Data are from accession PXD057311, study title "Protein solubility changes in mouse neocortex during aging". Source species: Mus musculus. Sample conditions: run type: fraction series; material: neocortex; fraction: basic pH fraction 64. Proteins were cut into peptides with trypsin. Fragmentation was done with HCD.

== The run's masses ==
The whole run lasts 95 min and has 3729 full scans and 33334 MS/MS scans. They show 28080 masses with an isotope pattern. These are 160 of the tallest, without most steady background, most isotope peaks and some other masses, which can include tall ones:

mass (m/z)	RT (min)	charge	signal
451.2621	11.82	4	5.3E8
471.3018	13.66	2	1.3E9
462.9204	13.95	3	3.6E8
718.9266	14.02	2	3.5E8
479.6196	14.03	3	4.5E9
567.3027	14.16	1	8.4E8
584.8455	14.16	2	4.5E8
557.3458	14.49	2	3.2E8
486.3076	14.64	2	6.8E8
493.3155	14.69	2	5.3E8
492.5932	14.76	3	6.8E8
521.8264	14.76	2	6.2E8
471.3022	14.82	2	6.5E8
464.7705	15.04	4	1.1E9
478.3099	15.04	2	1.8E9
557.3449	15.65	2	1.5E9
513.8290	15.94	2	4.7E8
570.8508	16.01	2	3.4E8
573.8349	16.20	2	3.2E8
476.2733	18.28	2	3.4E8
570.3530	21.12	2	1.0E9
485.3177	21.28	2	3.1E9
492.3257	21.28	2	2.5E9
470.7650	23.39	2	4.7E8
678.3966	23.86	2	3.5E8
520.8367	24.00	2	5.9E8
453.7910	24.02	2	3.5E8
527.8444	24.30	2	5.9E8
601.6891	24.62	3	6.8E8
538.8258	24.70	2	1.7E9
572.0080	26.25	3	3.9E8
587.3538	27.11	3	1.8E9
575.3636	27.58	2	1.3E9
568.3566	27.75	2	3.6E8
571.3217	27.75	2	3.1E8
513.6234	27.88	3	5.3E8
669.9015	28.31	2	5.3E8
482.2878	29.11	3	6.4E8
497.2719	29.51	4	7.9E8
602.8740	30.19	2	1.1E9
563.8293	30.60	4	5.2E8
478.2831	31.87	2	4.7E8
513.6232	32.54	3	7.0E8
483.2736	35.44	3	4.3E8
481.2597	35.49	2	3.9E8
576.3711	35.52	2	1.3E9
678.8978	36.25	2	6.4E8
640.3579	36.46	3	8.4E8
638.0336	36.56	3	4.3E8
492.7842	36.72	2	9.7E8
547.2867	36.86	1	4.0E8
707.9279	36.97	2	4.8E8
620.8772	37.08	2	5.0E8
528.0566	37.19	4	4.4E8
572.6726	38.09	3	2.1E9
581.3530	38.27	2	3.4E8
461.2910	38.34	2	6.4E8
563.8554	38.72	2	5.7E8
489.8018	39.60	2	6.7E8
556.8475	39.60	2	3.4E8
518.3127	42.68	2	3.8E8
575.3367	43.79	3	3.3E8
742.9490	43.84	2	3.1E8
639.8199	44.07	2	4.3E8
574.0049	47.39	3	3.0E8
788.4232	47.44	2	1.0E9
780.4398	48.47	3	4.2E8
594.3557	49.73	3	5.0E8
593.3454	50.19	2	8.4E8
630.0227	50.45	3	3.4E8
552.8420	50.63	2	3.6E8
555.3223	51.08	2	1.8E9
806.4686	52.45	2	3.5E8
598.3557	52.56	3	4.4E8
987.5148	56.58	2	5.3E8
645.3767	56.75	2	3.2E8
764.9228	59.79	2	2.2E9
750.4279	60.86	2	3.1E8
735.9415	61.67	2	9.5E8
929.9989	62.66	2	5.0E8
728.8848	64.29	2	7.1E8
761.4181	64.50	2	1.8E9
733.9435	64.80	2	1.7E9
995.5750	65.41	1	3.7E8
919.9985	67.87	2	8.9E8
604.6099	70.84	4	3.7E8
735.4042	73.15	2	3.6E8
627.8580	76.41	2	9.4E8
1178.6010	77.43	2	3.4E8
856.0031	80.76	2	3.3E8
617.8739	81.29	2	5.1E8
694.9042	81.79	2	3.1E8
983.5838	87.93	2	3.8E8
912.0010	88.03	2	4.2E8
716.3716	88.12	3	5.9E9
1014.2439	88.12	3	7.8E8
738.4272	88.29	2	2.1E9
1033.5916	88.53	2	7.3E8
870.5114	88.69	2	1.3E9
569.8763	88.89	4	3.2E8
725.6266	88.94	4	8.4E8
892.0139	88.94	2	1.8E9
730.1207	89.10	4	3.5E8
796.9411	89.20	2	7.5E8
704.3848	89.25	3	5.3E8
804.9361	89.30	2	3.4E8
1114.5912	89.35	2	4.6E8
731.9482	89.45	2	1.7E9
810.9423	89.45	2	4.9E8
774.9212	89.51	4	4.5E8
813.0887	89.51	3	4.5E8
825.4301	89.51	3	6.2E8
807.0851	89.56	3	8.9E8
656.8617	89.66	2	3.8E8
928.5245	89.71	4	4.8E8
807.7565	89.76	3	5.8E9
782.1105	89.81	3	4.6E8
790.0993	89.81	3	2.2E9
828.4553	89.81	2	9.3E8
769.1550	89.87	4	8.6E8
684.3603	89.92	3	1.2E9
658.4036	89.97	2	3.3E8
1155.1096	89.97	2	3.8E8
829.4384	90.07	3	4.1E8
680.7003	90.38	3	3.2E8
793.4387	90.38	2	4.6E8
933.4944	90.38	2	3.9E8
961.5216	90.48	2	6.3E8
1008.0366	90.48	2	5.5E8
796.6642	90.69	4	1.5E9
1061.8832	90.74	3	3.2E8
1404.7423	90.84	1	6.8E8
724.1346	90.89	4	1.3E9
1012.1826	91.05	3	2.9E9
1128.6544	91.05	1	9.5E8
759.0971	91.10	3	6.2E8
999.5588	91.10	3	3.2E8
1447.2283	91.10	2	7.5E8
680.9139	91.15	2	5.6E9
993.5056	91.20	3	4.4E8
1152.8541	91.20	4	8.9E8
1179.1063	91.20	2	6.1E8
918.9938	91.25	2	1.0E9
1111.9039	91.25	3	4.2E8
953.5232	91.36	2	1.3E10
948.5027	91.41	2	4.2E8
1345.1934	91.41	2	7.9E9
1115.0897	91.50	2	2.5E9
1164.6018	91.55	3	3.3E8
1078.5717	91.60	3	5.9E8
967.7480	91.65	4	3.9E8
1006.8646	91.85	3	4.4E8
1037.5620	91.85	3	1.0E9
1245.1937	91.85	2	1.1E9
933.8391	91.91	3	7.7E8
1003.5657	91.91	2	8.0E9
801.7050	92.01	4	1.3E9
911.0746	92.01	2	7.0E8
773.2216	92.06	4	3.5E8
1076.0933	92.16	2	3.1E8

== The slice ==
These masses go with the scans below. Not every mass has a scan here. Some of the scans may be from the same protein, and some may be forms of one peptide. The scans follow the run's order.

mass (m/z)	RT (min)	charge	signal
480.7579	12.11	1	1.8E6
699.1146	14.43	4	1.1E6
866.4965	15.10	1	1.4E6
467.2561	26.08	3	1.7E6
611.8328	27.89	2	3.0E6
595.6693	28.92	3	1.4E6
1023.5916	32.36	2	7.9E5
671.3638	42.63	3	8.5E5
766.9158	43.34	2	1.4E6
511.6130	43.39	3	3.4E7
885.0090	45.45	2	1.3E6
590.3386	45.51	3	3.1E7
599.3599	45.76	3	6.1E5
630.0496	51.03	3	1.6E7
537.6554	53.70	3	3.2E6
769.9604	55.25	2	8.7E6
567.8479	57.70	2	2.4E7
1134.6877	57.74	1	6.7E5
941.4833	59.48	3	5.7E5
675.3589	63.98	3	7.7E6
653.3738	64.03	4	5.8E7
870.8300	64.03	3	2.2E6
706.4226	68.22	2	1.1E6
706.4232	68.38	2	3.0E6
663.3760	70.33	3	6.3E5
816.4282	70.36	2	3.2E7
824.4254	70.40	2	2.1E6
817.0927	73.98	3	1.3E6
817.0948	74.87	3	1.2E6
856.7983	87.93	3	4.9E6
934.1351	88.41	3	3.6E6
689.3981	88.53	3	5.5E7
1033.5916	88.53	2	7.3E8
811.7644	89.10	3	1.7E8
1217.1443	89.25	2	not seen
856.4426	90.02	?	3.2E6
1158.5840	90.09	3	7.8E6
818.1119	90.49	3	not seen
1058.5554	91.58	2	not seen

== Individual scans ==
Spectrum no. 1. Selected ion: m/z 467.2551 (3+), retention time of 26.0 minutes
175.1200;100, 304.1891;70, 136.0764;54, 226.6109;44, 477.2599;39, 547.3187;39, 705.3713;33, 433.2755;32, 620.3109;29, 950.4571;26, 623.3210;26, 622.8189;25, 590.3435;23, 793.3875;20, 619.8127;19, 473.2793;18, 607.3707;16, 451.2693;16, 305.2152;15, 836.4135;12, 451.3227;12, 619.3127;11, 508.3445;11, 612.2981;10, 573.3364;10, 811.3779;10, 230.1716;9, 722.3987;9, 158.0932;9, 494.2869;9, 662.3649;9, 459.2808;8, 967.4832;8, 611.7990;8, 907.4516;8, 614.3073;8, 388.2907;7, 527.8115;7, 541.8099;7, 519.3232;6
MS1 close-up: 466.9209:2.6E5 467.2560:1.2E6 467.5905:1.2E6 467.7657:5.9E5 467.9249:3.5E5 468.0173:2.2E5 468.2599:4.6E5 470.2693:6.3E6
Hits:
- (+304.21)-QNMDIYRR [99%]
Fragment annotation:
imm Y 136.08
y1-17 158.09
y1 175.12
y4(2+) 304.19
tag ion 305.22
b1 433.28
y3-17 477.26
y3 494.29
a2 519.32
b2 547.32
y4-17 590.34
y4 607.37
y5-17 705.37
y5 722.40
b4 793.39
y6-17 836.41
y7-17 950.46
y7 967.48

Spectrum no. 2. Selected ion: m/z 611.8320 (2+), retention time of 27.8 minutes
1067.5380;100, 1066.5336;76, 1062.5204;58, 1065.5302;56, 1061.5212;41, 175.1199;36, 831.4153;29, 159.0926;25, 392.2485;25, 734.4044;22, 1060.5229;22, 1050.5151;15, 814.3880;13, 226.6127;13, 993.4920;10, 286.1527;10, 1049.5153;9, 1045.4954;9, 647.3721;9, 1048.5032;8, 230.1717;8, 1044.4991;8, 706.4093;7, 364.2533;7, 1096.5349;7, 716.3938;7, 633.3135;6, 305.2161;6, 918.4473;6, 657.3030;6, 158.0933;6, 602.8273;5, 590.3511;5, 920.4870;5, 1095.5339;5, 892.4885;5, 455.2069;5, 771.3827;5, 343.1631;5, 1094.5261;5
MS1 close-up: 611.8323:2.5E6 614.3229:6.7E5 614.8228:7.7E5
Hits:
- (+304.21)-SPTGSWQR [99%]
Fragment annotation:
y1-17 158.09
imm W 159.09
y1 175.12
y2-17 286.15
tag ion 305.22
internal-PTGS 343.16
a1 364.25
b1 392.25
b3 590.35
prec-18(2+) 602.83
y5 633.31
b4 647.37
internal-PTGSWQ 657.30
a5 706.41
b5-18 716.39
b5 734.40
y7-17 814.39
y7 831.42
a6 892.49
b6 920.49

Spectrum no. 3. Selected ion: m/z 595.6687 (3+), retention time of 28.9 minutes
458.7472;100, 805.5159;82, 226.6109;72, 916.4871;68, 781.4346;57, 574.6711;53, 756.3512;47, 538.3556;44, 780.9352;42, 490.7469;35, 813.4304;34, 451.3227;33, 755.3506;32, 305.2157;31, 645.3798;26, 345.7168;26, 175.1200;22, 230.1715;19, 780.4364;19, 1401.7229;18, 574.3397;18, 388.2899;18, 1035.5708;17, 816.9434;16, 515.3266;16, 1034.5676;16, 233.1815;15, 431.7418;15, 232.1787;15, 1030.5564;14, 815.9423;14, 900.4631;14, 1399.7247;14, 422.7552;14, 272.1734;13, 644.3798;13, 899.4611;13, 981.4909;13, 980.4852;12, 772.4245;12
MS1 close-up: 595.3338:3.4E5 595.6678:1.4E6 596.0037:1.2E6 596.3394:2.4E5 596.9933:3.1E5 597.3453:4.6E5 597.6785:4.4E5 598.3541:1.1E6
Hits:
- (+304.21)-RQEM(+15.99)DPGLSK(+304.21) [90%]
Fragment annotation:
tag ion 305.22
y1 451.32
b5(2+) 490.75
y2 538.36
prec-64(3+) 574.34
y5 805.52
b5-64 916.49
b5 980.49
b5 M+1 981.49

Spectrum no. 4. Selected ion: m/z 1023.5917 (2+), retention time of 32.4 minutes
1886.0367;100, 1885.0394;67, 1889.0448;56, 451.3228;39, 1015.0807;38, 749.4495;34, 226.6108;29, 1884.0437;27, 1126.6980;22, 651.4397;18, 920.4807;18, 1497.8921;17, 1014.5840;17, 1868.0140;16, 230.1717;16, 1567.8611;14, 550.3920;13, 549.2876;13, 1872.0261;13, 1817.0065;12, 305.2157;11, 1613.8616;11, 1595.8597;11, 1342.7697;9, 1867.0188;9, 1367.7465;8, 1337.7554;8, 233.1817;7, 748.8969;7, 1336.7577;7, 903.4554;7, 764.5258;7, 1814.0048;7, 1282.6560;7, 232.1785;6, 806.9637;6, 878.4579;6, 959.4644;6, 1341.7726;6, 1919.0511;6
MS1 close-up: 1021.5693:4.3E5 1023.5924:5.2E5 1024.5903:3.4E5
Hits:
- (+304.21)-EDSQRPGAHLTVK(+304.21) [99%]
Fragment annotation:
tag ion 305.22
y1 451.32
b2 549.29
y2 550.39
y3 651.44
b11(2+) 748.90
y11(2+) 749.45
y4 764.53
y12(2+) 806.96
b5-17 903.46
b5 920.48
prec-18(2+) 1014.58
prec-17(2+) 1015.08
y8 1126.70
b9 1282.66
y11 1497.89
a12 1567.86
b12 1595.86

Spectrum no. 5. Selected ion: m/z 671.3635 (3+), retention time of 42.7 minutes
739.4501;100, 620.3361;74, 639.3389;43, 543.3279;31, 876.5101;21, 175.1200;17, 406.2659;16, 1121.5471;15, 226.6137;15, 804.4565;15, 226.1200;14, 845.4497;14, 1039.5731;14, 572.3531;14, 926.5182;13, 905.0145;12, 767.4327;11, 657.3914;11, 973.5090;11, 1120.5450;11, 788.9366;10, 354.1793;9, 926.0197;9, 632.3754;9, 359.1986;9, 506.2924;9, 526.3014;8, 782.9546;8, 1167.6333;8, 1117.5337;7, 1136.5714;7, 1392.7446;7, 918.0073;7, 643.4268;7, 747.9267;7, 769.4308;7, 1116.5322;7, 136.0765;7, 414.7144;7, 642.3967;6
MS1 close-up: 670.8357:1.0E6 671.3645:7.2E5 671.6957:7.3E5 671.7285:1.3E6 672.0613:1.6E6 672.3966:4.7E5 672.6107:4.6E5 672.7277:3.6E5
Hits:
- (+304.21)-GSGNPQQYHPVPLTGR [99%]
Fragment annotation:
imm Y 136.08
y1 175.12
internal-PQ 226.12
internal-PQQ 354.18
b3 506.29
y5-17 526.30
y5 543.33
b4 620.34
y11-18(2+) 639.34
y6 642.40
y7 739.45
b6 845.45
y8 876.51
b7 973.51
y9 1039.57
b8 1136.57
y10 1167.63
y12 1392.74

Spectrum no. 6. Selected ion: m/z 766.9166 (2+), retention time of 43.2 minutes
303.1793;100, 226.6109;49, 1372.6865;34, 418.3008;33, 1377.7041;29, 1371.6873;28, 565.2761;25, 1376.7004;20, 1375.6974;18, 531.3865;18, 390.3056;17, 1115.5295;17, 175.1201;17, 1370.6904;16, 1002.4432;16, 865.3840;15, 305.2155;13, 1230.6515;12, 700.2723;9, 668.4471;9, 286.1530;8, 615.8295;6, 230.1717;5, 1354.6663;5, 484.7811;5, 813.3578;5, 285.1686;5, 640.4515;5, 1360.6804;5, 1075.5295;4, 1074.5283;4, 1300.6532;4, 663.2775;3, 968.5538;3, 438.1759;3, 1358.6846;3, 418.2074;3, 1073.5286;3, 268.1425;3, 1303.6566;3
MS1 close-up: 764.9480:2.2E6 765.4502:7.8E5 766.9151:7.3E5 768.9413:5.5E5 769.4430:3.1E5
Hits:
- (+304.21)-IIHGQDFDQR [99%]
Fragment annotation:
y1 175.12
y2-18 285.17
y2-17 286.15
y2 303.18
tag ion 305.22
a1 390.31
y3 418.21
b1 418.30
internal-HGQD 438.18
b6(2+) 484.78
b2 531.39
y4 565.28
b8(2+) 615.83
a3 640.45
y5-17 663.28
b3 668.45
y7 865.38
b6 968.55
y8 1002.44
y9 1115.53
b8 1230.65

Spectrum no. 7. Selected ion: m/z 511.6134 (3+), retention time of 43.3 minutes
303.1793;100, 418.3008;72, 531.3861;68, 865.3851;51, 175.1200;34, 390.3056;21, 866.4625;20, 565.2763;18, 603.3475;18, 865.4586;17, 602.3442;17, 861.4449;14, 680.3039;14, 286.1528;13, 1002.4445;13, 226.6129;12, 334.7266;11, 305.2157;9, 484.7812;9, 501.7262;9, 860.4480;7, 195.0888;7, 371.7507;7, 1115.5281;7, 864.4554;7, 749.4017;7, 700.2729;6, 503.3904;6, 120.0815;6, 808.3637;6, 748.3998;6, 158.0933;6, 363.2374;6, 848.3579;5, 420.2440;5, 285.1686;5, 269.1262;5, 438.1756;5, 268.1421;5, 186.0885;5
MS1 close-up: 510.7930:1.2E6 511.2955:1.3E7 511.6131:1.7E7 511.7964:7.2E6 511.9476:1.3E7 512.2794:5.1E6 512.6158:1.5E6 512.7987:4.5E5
Same neutral mass as scan 6, at another charge and at about the same time. The peaks in common include scan 6's b2, b6(2+), y1, y2, y4, y7, y8 and y9.
Hits:
- (+304.21)-IIHGQDFDQR [99%]
Fragment annotation:
imm F 120.08
y1-17 158.09
y1 175.12
internal-GQ 186.09
internal-HG 195.09
y2-18 285.17
y2-17 286.15
y2 303.18
tag ion 305.22
b3(2+) 334.73
b4(2+) 363.24
a1 390.31
b1 418.30
internal-HGQD 438.18
b6(2+) 484.78
y8(2+) 501.73
a2 503.39
b2 531.39
y4 565.28
y5 680.30
y6 808.36
y7-17 848.36
y7 865.39
y8 1002.44
y9 1115.53

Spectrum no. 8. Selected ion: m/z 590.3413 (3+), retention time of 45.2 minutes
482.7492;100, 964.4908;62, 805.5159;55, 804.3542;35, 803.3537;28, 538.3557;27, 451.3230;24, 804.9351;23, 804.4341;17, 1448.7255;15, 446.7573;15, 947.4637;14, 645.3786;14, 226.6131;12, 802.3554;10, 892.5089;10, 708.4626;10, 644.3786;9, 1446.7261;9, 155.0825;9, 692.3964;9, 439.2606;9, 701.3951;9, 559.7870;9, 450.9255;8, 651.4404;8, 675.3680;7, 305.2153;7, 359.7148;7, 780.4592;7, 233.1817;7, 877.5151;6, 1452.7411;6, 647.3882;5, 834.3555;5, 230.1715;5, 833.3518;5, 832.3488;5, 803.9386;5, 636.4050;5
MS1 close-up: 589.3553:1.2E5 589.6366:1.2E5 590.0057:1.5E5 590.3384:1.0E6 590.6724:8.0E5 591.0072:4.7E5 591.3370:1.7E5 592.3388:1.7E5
Relative to scan 3, this peptide measures about 15.98 Da lighter. Recurring here: scan 3's y1, y2 and y5. Shifted by that mass, divided by the ion's charge: scan 3's b5 to 964.49, b5(2+) to 482.75.
Hits:
- (+304.21)-RQEMDPGLSK(+304.21) [90%]
Fragment annotation:
internal-PG 155.08
tag ion 305.22
b3(2+) 359.71
y1 451.32
b5(2+) 482.75
y2 538.36
b7(2+) 559.79
y3 651.44
b3-17 701.40
y4 708.46
y5 805.52
b5-17 947.46
b5 964.49

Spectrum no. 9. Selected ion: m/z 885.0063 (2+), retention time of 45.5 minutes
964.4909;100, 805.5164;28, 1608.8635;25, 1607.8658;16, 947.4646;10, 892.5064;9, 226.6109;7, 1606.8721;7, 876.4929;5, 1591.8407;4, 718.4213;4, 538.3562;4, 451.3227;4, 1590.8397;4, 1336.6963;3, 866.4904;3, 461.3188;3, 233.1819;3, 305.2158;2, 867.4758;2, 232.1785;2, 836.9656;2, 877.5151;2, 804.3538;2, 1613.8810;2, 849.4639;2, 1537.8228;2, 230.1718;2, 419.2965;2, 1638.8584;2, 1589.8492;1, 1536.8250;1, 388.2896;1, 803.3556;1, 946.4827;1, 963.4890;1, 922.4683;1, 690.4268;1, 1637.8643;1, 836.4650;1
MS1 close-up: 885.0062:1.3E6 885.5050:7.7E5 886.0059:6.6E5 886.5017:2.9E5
The same neutral mass as scan 8, in a different charge state and at about the same time. The peaks in common include scan 8's b5, y1, y2 and y5.
Hits:
- (+304.21)-RQEMDPGLSK(+304.21) [99%]
Fragment annotation:
tag ion 305.22
y1 451.32
b1 461.32
y2 538.36
a3 690.43
b3 718.42
y5 805.52
b4 849.46
prec-17(2+) 876.49
b5-18 946.48
b5-17 947.46
b5 964.49

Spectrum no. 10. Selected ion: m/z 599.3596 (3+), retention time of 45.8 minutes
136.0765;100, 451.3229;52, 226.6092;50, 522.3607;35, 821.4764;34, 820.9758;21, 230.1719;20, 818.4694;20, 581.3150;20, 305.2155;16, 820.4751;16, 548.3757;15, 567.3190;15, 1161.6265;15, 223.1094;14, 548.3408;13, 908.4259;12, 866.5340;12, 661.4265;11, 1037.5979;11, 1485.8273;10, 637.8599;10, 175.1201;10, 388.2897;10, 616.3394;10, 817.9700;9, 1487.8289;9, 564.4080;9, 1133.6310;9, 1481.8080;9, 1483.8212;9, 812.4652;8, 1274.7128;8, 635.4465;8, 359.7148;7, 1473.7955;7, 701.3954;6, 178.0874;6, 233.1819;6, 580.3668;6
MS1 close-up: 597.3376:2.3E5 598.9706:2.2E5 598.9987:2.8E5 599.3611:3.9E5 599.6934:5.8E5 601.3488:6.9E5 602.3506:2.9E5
Hits:
- (+304.21)-RQELNSEIAK(+304.21) [90%]
Fragment annotation:
tag ion 305.22
b3(2+) 359.71
y1 451.32
y2 522.36
b7(2+) 581.32
y3 635.45
b8(2+) 637.86
b3-17 701.40
a7 1133.63
b7 1161.63
b8 1274.71

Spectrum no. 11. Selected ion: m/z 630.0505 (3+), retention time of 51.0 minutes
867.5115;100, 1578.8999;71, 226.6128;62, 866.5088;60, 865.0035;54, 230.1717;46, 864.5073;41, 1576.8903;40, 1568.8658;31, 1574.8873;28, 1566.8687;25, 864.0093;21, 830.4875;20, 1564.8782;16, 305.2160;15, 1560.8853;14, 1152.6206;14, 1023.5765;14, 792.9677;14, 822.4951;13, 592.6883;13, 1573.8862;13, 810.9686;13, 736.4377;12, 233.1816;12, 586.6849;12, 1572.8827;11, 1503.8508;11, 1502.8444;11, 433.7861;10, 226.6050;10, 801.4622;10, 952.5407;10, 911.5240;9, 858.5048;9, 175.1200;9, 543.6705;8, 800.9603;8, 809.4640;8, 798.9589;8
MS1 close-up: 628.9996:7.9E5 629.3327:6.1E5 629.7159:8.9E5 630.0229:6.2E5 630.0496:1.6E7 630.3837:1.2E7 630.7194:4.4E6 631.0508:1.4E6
Hits:
- (+304.21)-K(+304.21)EAEK(+304.21)EEL [45%]
- another sequence or form [55%]
Fragment annotation:
tag ion 305.22
b2(2+) 433.79
y4 822.50

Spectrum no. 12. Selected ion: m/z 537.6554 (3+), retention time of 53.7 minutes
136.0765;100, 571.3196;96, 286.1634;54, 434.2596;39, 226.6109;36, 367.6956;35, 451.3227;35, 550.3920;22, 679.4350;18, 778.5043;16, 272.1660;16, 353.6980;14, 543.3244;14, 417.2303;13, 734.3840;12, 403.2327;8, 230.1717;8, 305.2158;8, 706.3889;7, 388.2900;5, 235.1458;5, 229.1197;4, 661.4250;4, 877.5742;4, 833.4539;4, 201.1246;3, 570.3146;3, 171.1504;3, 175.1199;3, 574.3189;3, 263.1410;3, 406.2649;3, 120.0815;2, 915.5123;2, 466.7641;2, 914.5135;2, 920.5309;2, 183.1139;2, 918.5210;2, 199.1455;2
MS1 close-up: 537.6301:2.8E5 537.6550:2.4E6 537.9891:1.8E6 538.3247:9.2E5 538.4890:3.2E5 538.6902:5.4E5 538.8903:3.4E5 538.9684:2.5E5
Hits:
- (+304.21)-EHYVVEVK(+304.21) [99%]
Fragment annotation:
imm Y 136.08
internal-VV-28 171.15
internal-VV 199.15
internal-VE-28 201.12
internal-VE 229.12
internal-YV-28 235.15
internal-YV 263.14
b2(2+) 286.16
tag ion 305.22
b3(2+) 367.70
a1 406.26
b4(2+) 417.23
b1 434.26
y1 451.32
b5(2+) 466.76
a2 543.32
y2 550.39
b2 571.32
y3-18 661.43
y3 679.44
a3 706.39
b3 734.38
y4 778.50
b4 833.45
y5 877.57
b5-18 914.51
b5-18 M+1 915.51

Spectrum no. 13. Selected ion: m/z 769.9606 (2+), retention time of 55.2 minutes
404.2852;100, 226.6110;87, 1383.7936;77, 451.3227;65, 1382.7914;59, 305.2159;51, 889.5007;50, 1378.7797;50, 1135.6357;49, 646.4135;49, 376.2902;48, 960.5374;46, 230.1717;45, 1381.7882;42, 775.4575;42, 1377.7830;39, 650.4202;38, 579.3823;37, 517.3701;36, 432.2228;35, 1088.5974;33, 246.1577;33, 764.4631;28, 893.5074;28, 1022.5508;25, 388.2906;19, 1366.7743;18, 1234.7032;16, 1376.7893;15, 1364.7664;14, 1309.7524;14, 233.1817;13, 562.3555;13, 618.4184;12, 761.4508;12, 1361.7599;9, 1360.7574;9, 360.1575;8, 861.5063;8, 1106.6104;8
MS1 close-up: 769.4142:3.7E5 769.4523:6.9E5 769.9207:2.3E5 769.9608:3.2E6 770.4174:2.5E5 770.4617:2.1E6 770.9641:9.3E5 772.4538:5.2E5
Hits:
- (+304.21)-VLEENAQK(+304.21) [99%]
Fragment annotation:
tag ion 305.22
a1 376.29
b1 404.29
y1 451.32
b2 517.37
y2-17 562.36
y2 579.38
a3 618.42
b3 646.41
y3 650.42
prec-17(2+) 761.45
y4 764.46
b4 775.46
a5 861.51
b5 889.50
y5 893.51
b6 960.54
y6 1022.55
b7 1088.60
y7 1135.64

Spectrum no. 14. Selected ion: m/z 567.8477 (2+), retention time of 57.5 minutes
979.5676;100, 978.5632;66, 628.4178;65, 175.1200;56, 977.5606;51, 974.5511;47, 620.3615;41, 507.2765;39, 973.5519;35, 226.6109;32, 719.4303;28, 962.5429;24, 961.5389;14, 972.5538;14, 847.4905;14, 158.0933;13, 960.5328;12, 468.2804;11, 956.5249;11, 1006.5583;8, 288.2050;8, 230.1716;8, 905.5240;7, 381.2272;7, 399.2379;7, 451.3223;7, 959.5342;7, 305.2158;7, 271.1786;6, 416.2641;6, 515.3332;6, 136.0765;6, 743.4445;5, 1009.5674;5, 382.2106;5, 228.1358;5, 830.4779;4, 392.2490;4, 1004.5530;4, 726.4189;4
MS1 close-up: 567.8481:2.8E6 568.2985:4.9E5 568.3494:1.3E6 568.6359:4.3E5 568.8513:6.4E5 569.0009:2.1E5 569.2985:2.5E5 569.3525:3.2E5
Hits:
- (+304.21)-SDIVQLR [99%]
Fragment annotation:
y1-17 158.09
y1 175.12
y2-17 271.18
y2 288.21
tag ion 305.22
b1 392.25
y3-17 399.24
y3 416.26
b2 507.28
y4 515.33
b3 620.36
y5 628.42
b4 719.43
y6-17 726.42
y6 743.44
b5 847.49

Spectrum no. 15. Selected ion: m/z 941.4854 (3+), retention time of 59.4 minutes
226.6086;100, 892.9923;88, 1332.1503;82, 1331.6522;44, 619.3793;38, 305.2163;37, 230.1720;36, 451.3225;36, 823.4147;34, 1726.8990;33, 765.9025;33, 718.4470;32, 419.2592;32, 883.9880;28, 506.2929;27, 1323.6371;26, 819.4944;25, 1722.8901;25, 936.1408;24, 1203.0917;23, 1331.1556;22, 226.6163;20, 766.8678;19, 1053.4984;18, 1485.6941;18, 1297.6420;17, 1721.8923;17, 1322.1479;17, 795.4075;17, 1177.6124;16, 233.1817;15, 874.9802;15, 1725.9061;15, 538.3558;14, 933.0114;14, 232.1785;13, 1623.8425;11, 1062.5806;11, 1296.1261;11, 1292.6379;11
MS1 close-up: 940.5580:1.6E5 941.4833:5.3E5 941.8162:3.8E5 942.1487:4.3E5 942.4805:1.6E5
Hits:
- (+304.21)-NSLVTGGEDDRMSVNSGSSSSK(+304.21) [90%]
Fragment annotation:
tag ion 305.22
b1 419.26
y1 451.32
b2 506.29
y2 538.36
b3 619.38
b4 718.45
y12(2+) 765.90
b5 819.49
y13(2+) 823.41
b8 1062.58
b9 1177.61
b10 1292.64

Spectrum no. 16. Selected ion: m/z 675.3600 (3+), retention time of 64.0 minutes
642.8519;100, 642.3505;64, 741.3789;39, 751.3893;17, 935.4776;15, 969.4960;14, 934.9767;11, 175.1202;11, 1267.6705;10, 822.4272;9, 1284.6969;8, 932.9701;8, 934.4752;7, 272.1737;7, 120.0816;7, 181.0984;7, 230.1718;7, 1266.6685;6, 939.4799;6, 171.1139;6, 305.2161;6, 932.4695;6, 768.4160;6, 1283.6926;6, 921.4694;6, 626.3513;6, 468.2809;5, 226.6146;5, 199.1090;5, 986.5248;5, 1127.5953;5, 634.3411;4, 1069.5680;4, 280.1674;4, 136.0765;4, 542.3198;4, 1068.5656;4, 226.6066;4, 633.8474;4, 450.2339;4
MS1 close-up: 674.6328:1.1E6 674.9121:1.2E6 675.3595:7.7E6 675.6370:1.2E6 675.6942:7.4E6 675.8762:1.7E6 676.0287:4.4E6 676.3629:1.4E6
Hits:
- (+304.21)-YSADPTVFAPERNPR [99%]
Fragment annotation:
imm F 120.08
imm Y 136.08
internal-PT-28 171.11
y1 175.12
internal-PT-18 181.10
internal-PT 199.11
y2 272.17
tag ion 305.22
b1 468.28
y4 542.32
b3 626.35
y11(2+) 642.35
y11(2+) M+1 642.85
b4 741.38
y6-17 751.39
y6 768.42
y7-17 822.43
b6-18 921.47
b6 939.48
y8-17 969.50
y8 986.52
y9-17 1068.57
y9-17 M+1 1069.57
y11-17 1266.67
y11-17 M+1 1267.67
y11 1283.69
y11 M+1 1284.70

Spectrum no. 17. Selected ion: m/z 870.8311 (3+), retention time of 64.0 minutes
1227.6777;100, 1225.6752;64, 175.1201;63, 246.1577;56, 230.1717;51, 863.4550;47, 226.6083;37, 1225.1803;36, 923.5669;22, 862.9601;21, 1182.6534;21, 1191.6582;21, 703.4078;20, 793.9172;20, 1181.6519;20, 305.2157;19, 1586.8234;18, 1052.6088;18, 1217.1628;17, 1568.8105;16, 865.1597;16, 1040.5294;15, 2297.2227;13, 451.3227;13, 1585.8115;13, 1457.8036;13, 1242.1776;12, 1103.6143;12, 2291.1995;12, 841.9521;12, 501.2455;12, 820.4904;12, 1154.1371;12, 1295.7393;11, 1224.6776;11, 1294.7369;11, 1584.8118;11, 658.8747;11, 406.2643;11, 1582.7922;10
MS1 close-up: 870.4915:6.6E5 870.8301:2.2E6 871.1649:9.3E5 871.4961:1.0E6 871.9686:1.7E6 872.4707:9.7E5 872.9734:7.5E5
Hits:
- (+304.21)-TGEEK(+304.21)YIEESAASK(+304.21)R [99%]
Fragment annotation:
y1 175.12
tag ion 305.22
b1 406.26
b6(2+) 658.87
prec-17(3+) 865.16
y6 923.57
y7 1052.61
y8 1181.65
y8 M+1 1182.65
y9 1294.74
y9 M+1 1295.74
y10 1457.80

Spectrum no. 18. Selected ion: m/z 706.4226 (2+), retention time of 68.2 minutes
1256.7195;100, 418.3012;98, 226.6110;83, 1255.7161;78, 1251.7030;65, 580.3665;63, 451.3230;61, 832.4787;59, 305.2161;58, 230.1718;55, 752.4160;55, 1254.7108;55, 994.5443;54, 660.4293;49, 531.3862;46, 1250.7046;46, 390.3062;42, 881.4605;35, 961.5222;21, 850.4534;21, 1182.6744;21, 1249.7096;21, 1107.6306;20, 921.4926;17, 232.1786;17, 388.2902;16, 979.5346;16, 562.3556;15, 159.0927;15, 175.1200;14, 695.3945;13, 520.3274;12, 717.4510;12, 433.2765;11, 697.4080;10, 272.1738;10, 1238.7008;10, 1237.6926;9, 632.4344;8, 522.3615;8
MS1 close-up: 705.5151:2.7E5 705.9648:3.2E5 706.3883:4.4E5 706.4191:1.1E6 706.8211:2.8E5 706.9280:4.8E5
Hits:
- (+304.21)-LLEGDEK(+304.21) [99%]
Fragment annotation:
tag ion 305.22
a1 390.31
b1 418.30
y1 451.32
b2 531.39
y2-18 562.36
y2 580.37
a3 632.43
b3 660.43
y3 695.39
b4 717.45
y4 752.42
b5 832.48
y5 881.46
b6 961.52
y6 994.54

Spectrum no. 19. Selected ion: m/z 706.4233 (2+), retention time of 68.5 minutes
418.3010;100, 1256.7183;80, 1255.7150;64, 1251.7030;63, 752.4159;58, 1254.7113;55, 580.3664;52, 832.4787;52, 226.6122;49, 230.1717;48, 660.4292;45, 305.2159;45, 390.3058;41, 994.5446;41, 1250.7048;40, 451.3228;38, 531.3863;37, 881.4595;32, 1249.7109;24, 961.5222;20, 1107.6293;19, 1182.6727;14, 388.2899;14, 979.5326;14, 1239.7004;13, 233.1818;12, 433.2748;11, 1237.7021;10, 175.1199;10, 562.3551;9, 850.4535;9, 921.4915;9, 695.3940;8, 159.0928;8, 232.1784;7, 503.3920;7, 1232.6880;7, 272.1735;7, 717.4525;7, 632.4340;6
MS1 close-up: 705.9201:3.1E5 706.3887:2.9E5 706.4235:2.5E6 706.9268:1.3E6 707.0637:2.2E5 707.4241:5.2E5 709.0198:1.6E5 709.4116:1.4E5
The same precursor as scan 18 and at about the same time. The peaks in common include scan 18's b5, b6, y1, y2, y3, y4, y5 and y6.
Hits:
- (+304.21)-LLEGDEK(+304.21) [99%]
Fragment annotation:
tag ion 305.22
a1 390.31
b1 418.30
y1 451.32
a2 503.39
b2 531.39
y2-18 562.36
y2 580.37
a3 632.43
b3 660.43
y3 695.39
b4 717.45
y4 752.42
b5 832.48
y5 881.46
b6 961.52
y6 994.54

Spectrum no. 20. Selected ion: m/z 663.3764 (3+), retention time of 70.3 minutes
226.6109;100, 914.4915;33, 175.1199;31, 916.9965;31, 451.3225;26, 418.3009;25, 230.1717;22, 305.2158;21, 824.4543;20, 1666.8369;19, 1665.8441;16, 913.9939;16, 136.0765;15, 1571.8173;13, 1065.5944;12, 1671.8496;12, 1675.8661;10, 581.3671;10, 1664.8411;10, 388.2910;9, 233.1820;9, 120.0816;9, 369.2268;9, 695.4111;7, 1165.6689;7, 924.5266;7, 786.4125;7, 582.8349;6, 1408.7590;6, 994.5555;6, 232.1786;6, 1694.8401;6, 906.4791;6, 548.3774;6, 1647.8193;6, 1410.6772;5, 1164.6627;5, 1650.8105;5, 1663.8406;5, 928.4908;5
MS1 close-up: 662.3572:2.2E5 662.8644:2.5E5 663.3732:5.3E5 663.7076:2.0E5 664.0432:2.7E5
Hits:
- (+304.21)-LYNEVAEEK(+304.21)ER [99%]
Fragment annotation:
imm Y 136.08
y1 175.12
tag ion 305.22
b1 418.30
b2 581.37
y7(2+) 582.83
b3 695.41
b4 824.45
b6 994.56
y6 1065.59
y7 1164.66
y7 M+1 1165.67

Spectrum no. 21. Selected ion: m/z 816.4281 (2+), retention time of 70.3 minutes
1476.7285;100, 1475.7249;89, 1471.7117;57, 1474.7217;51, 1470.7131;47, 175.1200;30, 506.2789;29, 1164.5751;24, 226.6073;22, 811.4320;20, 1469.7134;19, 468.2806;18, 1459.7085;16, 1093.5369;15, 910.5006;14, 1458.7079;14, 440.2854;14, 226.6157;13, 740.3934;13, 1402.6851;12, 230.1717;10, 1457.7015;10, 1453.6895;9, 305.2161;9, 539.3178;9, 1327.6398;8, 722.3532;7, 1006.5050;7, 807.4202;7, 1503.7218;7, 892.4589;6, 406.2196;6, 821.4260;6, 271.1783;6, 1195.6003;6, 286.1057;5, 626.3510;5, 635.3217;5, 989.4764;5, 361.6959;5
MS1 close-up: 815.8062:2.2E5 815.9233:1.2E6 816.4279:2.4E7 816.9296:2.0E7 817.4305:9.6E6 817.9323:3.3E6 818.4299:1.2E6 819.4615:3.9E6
Hits:
- (+304.21)-YASNAVSESMIR [99%]
Fragment annotation:
y1 175.12
y2-17 271.18
tag ion 305.22
a1 440.29
b1 468.28
y4 506.28
b2 539.32
b3 626.35
y5 635.32
y6 722.35
b4 740.39
prec-18(2+) 807.42
b5 811.43
y7 821.43
y8 892.46
b6 910.50
y9-17 989.48
y9 1006.51
y10 1093.54
y11 1164.58
b9-18 1195.60

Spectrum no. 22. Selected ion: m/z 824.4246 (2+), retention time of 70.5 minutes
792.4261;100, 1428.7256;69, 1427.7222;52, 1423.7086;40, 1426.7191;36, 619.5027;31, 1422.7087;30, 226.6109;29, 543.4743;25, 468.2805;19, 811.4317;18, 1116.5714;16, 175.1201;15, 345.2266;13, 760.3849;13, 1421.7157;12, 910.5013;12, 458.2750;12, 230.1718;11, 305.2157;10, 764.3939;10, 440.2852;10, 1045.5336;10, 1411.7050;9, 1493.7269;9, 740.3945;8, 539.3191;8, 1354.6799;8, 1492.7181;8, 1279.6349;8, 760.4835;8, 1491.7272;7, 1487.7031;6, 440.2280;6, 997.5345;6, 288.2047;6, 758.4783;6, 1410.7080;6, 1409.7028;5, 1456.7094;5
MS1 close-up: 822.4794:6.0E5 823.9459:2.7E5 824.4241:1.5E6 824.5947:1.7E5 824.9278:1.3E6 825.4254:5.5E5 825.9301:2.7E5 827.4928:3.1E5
Against scan 21, this peptide measures about 15.99 Da heavier. The peaks in common include that scan's b1, b2, b4, b5, b6 and y1.
Hits:
- (+304.21)-YASNAVSESM(+15.99)IR [99%]
Fragment annotation:
y1 175.12
y2 288.20
tag ion 305.22
a1 440.29
y4-64 458.28
b1 468.28
b2 539.32
b4 740.39
prec-64(2+) 792.43
b5 811.43
b6 910.50
b7 997.53
y10-64 1045.53
y11-64 1116.57
b11-17 1456.71

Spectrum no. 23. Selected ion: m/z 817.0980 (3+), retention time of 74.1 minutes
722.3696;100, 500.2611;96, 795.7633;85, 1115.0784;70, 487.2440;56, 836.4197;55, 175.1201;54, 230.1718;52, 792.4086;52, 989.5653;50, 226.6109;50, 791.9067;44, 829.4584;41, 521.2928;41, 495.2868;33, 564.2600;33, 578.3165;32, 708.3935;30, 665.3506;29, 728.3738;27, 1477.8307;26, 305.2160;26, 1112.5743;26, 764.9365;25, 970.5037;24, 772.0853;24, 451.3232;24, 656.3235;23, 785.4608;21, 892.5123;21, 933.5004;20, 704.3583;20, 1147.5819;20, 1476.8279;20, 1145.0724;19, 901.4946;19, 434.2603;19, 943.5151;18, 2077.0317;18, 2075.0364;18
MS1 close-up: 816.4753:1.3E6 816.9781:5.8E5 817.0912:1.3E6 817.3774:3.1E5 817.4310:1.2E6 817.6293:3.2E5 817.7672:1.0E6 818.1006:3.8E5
Hits:
- (+304.21)-TDK(+304.21)TMTELEIDM(+15.99)NQR [90%]
Fragment annotation:
y1 175.12
tag ion 305.22
y4-64 500.26
b2 521.29
y4 564.26
b7(2+) 708.39
y6-64 728.37
b8(2+) 764.94
prec-64(3+) 795.76
b9(2+) 829.46
b11(2+) 943.52
y8-64 970.50

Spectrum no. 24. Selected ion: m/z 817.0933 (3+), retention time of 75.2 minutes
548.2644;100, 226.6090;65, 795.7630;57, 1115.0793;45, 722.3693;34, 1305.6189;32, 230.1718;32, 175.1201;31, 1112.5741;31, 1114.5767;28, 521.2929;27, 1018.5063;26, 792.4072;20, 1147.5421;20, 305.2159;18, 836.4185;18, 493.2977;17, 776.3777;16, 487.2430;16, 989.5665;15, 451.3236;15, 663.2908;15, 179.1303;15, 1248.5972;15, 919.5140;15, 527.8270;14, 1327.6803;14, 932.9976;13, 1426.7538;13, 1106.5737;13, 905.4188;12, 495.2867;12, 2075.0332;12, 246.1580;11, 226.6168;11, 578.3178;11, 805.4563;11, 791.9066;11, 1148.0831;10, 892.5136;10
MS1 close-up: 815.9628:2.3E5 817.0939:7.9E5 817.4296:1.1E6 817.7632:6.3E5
Hits:
- (+304.21)-TDK(+304.21)TM(+15.99)TELEIDMNQR [99%]
Fragment annotation:
y1 175.12
tag ion 305.22
a2 493.30
b2 521.29
b4(2+) 527.83
y4 548.26
y5 663.29
y6 776.38
prec-64(3+) 795.76
y7 905.42
y8 1018.51
y9 1147.54
y10 1248.60

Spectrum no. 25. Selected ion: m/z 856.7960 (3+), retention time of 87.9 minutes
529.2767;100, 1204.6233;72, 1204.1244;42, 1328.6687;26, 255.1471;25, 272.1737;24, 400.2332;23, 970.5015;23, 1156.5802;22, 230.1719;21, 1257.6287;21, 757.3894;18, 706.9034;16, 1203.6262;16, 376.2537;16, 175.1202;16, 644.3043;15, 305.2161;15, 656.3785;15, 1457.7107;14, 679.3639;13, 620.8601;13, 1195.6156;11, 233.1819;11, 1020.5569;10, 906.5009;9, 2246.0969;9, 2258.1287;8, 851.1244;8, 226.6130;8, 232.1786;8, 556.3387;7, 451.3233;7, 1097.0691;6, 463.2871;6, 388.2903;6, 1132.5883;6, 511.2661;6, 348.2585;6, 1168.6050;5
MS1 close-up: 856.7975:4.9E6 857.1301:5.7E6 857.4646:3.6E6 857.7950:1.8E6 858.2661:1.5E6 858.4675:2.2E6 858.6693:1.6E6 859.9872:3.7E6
Hits:
- (+304.21)-ASSEK(+304.21)EATWNVLDEQPR [99%]
Fragment annotation:
y1 175.12
y2-17 255.15
y2 272.17
tag ion 305.22
a1 348.26
b1 376.25
y3 400.23
b2 463.29
y4-18 511.27
y4 529.28
b5(2+) 556.34
b6(2+) 620.86
y5 644.30
b7(2+) 656.38
b4 679.36
b8(2+) 706.90
y6 757.39
prec-17(3+) 851.12
b11(2+) 906.50
y8 970.50
b13(2+) 1020.56
y16(2+) 1097.07
y9 1156.58
y10 1257.63
y11 1328.67
y12 1457.71

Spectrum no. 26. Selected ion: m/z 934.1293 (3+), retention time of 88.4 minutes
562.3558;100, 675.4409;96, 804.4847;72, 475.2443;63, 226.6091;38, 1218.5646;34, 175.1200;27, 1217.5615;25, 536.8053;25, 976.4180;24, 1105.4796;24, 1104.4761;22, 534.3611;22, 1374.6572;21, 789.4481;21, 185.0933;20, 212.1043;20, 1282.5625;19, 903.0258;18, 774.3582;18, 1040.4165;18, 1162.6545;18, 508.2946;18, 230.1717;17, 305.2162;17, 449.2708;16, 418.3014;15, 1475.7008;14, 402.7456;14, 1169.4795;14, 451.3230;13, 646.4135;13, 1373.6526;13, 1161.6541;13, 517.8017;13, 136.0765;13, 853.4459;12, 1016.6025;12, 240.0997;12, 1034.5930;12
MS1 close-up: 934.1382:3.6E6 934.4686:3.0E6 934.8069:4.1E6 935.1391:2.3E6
Hits:
- (+304.21)-SGILEQTGATTGVLQSDTM(+15.99)DHYR [90%]
Fragment annotation:
imm Y 136.08
y1 175.12
tag ion 305.22
b2 449.27
y3 475.24
a3 534.36
b3 562.36
b4 675.44
y6-64 774.36
b5 804.48
y8-64 976.42
y8 1040.42
y9-64 1104.48
y9-64 M+1 1105.48
b9 1161.65
b9 M+1 1162.65
y10-64 1217.56
y10-64 M+1 1218.56
y12-64 1373.65
y12-64 M+1 1374.66

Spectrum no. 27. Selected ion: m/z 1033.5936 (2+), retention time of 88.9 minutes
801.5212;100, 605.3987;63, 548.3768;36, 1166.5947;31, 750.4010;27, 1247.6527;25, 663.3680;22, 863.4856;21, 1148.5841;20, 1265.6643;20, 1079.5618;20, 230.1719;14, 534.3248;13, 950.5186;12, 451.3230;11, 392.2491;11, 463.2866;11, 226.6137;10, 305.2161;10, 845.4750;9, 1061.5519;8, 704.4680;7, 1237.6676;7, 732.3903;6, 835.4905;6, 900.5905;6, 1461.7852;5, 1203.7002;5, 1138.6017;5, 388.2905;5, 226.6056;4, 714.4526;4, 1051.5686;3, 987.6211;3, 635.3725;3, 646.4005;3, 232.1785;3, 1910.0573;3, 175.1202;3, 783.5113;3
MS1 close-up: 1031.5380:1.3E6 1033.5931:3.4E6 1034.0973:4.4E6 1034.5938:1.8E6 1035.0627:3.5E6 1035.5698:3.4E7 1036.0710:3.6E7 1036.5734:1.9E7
Hits:
- (+304.21)-SAAESISESVPVGPK(+304.21) [99%]
Fragment annotation:
tag ion 305.22
b1 392.25
y1 451.32
b2 463.29
b3 534.32
y2 548.38
y3 605.40
a4 635.37
b4 663.37
y4 704.47
b5-18 732.39
b5 750.40
y5 801.52
a6 835.49
b6-18 845.48
b6 863.49
y6 900.59
b7 950.52
y7 987.62
a8 1051.57
b8-18 1061.55
b8 1079.56
a9 1138.60
b9-18 1148.58
b9 1166.59
y9 1203.70
a10 1237.67
b10-18 1247.65
b10 1265.66
b12 1461.79

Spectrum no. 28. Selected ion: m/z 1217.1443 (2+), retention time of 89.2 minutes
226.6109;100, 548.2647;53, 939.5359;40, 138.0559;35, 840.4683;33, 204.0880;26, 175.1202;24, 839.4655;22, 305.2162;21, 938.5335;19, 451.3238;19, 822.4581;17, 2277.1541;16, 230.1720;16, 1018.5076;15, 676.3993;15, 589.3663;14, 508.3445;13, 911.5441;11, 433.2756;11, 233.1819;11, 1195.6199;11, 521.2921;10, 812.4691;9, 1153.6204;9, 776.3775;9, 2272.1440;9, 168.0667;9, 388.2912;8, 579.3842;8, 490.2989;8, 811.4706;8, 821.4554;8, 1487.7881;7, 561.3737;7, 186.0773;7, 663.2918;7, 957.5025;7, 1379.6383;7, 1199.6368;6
Relative to scan 24, the neutral mass is about 15.98 Da lighter. Recurring here: that scan's b2, y1, y4, y5, y6 and y8.
Hits:
- (+304.21)-TDK(+304.21)TMTELEIDMNQR [99%]
Fragment annotation:
y1 175.12
tag ion 305.22
b2 521.29
y4 548.26
y5 663.29
y6 776.38
y8 1018.51
y11 1379.64

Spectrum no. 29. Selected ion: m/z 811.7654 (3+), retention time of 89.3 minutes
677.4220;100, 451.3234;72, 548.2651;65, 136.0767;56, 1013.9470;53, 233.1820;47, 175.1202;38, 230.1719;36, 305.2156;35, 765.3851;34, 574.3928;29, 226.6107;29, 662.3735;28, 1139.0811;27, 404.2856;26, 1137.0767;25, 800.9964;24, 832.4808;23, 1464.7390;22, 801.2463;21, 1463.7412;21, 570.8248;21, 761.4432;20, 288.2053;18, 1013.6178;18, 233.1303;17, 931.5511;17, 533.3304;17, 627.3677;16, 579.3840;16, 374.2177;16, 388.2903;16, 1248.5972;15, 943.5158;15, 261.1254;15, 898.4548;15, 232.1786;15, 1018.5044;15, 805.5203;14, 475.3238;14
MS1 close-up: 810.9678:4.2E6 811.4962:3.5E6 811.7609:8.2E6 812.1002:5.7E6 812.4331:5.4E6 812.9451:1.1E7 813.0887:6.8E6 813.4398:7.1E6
Same neutral mass as scan 28, in a different charge state and at about the same time. Shared peaks include that scan's y1, y4 and y8.
Hits:
- (+304.21)-TDK(+304.21)TMTELEIDMNQR [90%]
Fragment annotation:
y1 175.12
tag ion 305.22
y4 548.27
b11(2+) 943.52
y8 1018.50
y10 1248.60

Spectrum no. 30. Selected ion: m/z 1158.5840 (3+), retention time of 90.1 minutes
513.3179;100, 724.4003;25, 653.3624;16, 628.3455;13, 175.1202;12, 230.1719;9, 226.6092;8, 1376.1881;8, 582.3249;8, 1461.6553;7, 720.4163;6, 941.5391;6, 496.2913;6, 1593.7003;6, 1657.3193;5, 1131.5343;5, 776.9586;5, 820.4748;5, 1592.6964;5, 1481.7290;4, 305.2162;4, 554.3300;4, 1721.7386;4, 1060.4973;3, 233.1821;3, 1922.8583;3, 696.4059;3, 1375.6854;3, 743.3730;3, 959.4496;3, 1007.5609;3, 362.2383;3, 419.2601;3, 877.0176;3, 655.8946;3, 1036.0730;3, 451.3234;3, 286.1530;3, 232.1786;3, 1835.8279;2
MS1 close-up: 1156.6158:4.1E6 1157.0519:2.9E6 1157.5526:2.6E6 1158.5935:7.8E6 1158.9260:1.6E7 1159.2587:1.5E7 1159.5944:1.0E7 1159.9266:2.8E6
Hits:
- (+304.21)-GGYAAPGK(+304.21)ELSLEMGGSEATSEDDPLQR [90%]
Fragment annotation:
y1 175.12
y2-17 286.15
tag ion 305.22
b1 362.24
b2 419.26
y4-17 496.29
y4 513.32
a3 554.33
b3 582.32
y5 628.35
b4 653.36
b8(2+) 655.89
a5 696.41
b9(2+) 720.42
b5 724.40
y6 743.37
b10(2+) 776.96
b11(2+) 820.47
b12(2+) 877.02
b13(2+) 941.54
y8 959.45
y9 1060.50
y10 1131.53
y23(2+) 1375.69
y23(2+) M+1 1376.19
y14 1461.66
y15 1592.70
y15 M+1 1593.70
y16 1721.74

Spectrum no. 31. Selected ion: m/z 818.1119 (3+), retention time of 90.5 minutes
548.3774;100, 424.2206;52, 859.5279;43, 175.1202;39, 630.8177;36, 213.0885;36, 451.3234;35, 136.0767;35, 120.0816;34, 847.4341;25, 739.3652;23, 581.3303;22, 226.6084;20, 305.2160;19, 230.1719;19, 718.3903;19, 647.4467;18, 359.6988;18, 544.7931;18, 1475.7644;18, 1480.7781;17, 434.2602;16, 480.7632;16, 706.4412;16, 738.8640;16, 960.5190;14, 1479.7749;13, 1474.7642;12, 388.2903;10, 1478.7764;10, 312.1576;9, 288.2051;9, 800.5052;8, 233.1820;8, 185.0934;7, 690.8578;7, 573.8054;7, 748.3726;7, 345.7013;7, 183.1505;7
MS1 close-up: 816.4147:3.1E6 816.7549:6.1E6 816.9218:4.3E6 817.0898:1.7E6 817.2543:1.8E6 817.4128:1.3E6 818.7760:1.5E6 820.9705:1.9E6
Hits:
- (+304.21)-EFHELQGDFSVPDVPK(+304.21) [99%]
Fragment annotation:
imm F 120.08
internal-PD-28 185.09
internal-PD 213.09
tag ion 305.22
internal-VPD 312.16
b3(2+) 359.70
b4(2+) 424.22
b1 434.26
y1 451.32
b5(2+) 480.76
b6(2+) 544.79
y2 548.38
b2 581.33
b8(2+) 630.82
y3 647.45
b3 718.39
b10-18(2+) 738.86
b10-18(2+) M+1 739.37
b4 847.43
y5 859.53
b5 960.52

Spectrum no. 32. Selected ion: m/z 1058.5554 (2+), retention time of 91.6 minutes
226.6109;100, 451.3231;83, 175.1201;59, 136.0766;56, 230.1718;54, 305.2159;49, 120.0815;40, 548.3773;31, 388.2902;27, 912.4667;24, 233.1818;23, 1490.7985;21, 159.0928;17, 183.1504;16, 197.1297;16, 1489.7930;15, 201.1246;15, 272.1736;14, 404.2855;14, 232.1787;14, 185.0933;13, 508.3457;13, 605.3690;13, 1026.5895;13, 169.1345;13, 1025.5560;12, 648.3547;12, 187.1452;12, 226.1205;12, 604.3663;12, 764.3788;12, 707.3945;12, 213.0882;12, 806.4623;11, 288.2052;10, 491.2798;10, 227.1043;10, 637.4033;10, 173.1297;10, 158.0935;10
Hits:
- (+304.21)-VEDLSAEWDAMGGK(+304.21) [65%]
- (+304.21)-HHM(+15.99)SVWEQRTSQLR selected as M+1 [15%]
- another sequence or form [20%]
The evidence is split between these peptides.
Fragment annotation, taking the likeliest candidate:
imm W 159.09
tag ion 305.22
b1 404.29
y1 451.32
y2 508.35
b3 648.35

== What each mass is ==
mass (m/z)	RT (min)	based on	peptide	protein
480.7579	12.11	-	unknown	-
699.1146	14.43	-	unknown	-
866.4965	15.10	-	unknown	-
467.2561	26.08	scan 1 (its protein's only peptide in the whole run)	(+304.21)-QNMDIYRR	Rbm5 (rests on one peptide)
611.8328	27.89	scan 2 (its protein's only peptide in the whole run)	(+304.21)-SPTGSWQR	Ptgfrn (rests on one peptide)
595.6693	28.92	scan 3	(+304.21)-RQEM(+15.99)DPGLSK(+304.21)	Sorbs2
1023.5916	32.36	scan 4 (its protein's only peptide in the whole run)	(+304.21)-EDSQRPGAHLTVK(+304.21)	Hnrnpa1 (rests on one peptide)
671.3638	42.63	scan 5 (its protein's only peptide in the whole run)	(+304.21)-GSGNPQQYHPVPLTGR	Dscaml1 (rests on one peptide)
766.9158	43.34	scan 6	(+304.21)-IIHGQDFDQR	Gna13
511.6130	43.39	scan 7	(+304.21)-IIHGQDFDQR	Gna13
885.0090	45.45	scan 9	(+304.21)-RQEMDPGLSK(+304.21)	Sorbs2
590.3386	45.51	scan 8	(+304.21)-RQEMDPGLSK(+304.21)	Sorbs2
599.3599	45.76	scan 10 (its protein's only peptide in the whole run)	(+304.21)-RQELNSEIAK(+304.21)	Extl3 (rests on one peptide)
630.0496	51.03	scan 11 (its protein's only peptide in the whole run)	(+304.21)-K(+304.21)EAEK(+304.21)EEL (only a guess)	Erp29, if the peptide is right (rests on one peptide)
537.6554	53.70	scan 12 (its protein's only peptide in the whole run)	(+304.21)-EHYVVEVK(+304.21)	Inpp4b (rests on one peptide)
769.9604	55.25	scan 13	(+304.21)-VLEENAQK(+304.21)	Vps39
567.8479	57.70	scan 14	(+304.21)-SDIVQLR	Hdlbp
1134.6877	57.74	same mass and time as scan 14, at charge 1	(+304.21)-SDIVQLR	Hdlbp
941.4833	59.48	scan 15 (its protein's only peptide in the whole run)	(+304.21)-NSLVTGGEDDRMSVNSGSSSSK(+304.21)	Stag1 (rests on one peptide)
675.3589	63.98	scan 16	(+304.21)-YSADPTVFAPERNPR	Erbb4
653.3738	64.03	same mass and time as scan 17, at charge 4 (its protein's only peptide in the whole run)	(+304.21)-TGEEK(+304.21)YIEESAASK(+304.21)R	Letm1 (rests on one peptide)
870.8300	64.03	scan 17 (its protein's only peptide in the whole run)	(+304.21)-TGEEK(+304.21)YIEESAASK(+304.21)R	Letm1 (rests on one peptide)
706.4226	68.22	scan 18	(+304.21)-LLEGDEK(+304.21)	Erbb4
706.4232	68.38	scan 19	(+304.21)-LLEGDEK(+304.21)	Erbb4
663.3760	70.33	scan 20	(+304.21)-LYNEVAEEK(+304.21)ER	Cep131
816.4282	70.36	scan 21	(+304.21)-YASNAVSESMIR	Dnpep
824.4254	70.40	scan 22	(+304.21)-YASNAVSESM(+15.99)IR	Dnpep
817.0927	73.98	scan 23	(+304.21)-TDK(+304.21)TMTELEIDM(+15.99)NQR	Usp5
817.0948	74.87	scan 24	(+304.21)-TDK(+304.21)TM(+15.99)TELEIDMNQR	Usp5
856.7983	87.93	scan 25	(+304.21)-ASSEK(+304.21)EATWNVLDEQPR	Cep131
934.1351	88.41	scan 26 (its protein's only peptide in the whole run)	(+304.21)-SGILEQTGATTGVLQSDTM(+15.99)DHYR	Fibp (rests on one peptide)
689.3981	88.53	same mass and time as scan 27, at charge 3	(+304.21)-SAAESISESVPVGPK(+304.21)	Usp5
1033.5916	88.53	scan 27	(+304.21)-SAAESISESVPVGPK(+304.21)	Usp5
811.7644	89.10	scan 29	(+304.21)-TDK(+304.21)TMTELEIDMNQR	Usp5
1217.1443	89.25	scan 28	(+304.21)-TDK(+304.21)TMTELEIDMNQR	Usp5
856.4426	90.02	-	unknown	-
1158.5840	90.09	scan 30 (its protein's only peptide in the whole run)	(+304.21)-GGYAAPGK(+304.21)ELSLEMGGSEATSEDDPLQR	Slc4a3 (rests on one peptide)
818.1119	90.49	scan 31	(+304.21)-EFHELQGDFSVPDVPK(+304.21)	Vps39
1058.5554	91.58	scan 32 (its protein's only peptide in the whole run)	(+304.21)-VEDLSAEWDAMGGK(+304.21) (uncertain)	Fsd1, if the peptide is right (rests on one peptide)

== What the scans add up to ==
- Scans 13 and 31: 2 peptides of Vam6/Vps39-like protein (Vps39, Q8R5L3). These scans cover residues 153-168 and 807-814 of its 886 residues.
- Scans 16, 18 and 19: 2 peptides of Receptor tyrosine-protein kinase erbB-4 (Erbb4, Q61527). These scans cover residues 867-873 and 1128-1142 of its 1308 residues.
- Scans 20 and 25: 2 peptides of Centrosomal protein of 131 kDa (Cep131, Q62036). These scans cover residues 118-134 and 773-783 of its 1060 residues.
- Scans 23, 24, 27, 28 and 29: 2 peptides of Ubiquitin carboxyl-terminal hydrolase 5 (Usp5, P56399). These scans cover residues 289-303 and 779-793 of its 858 residues.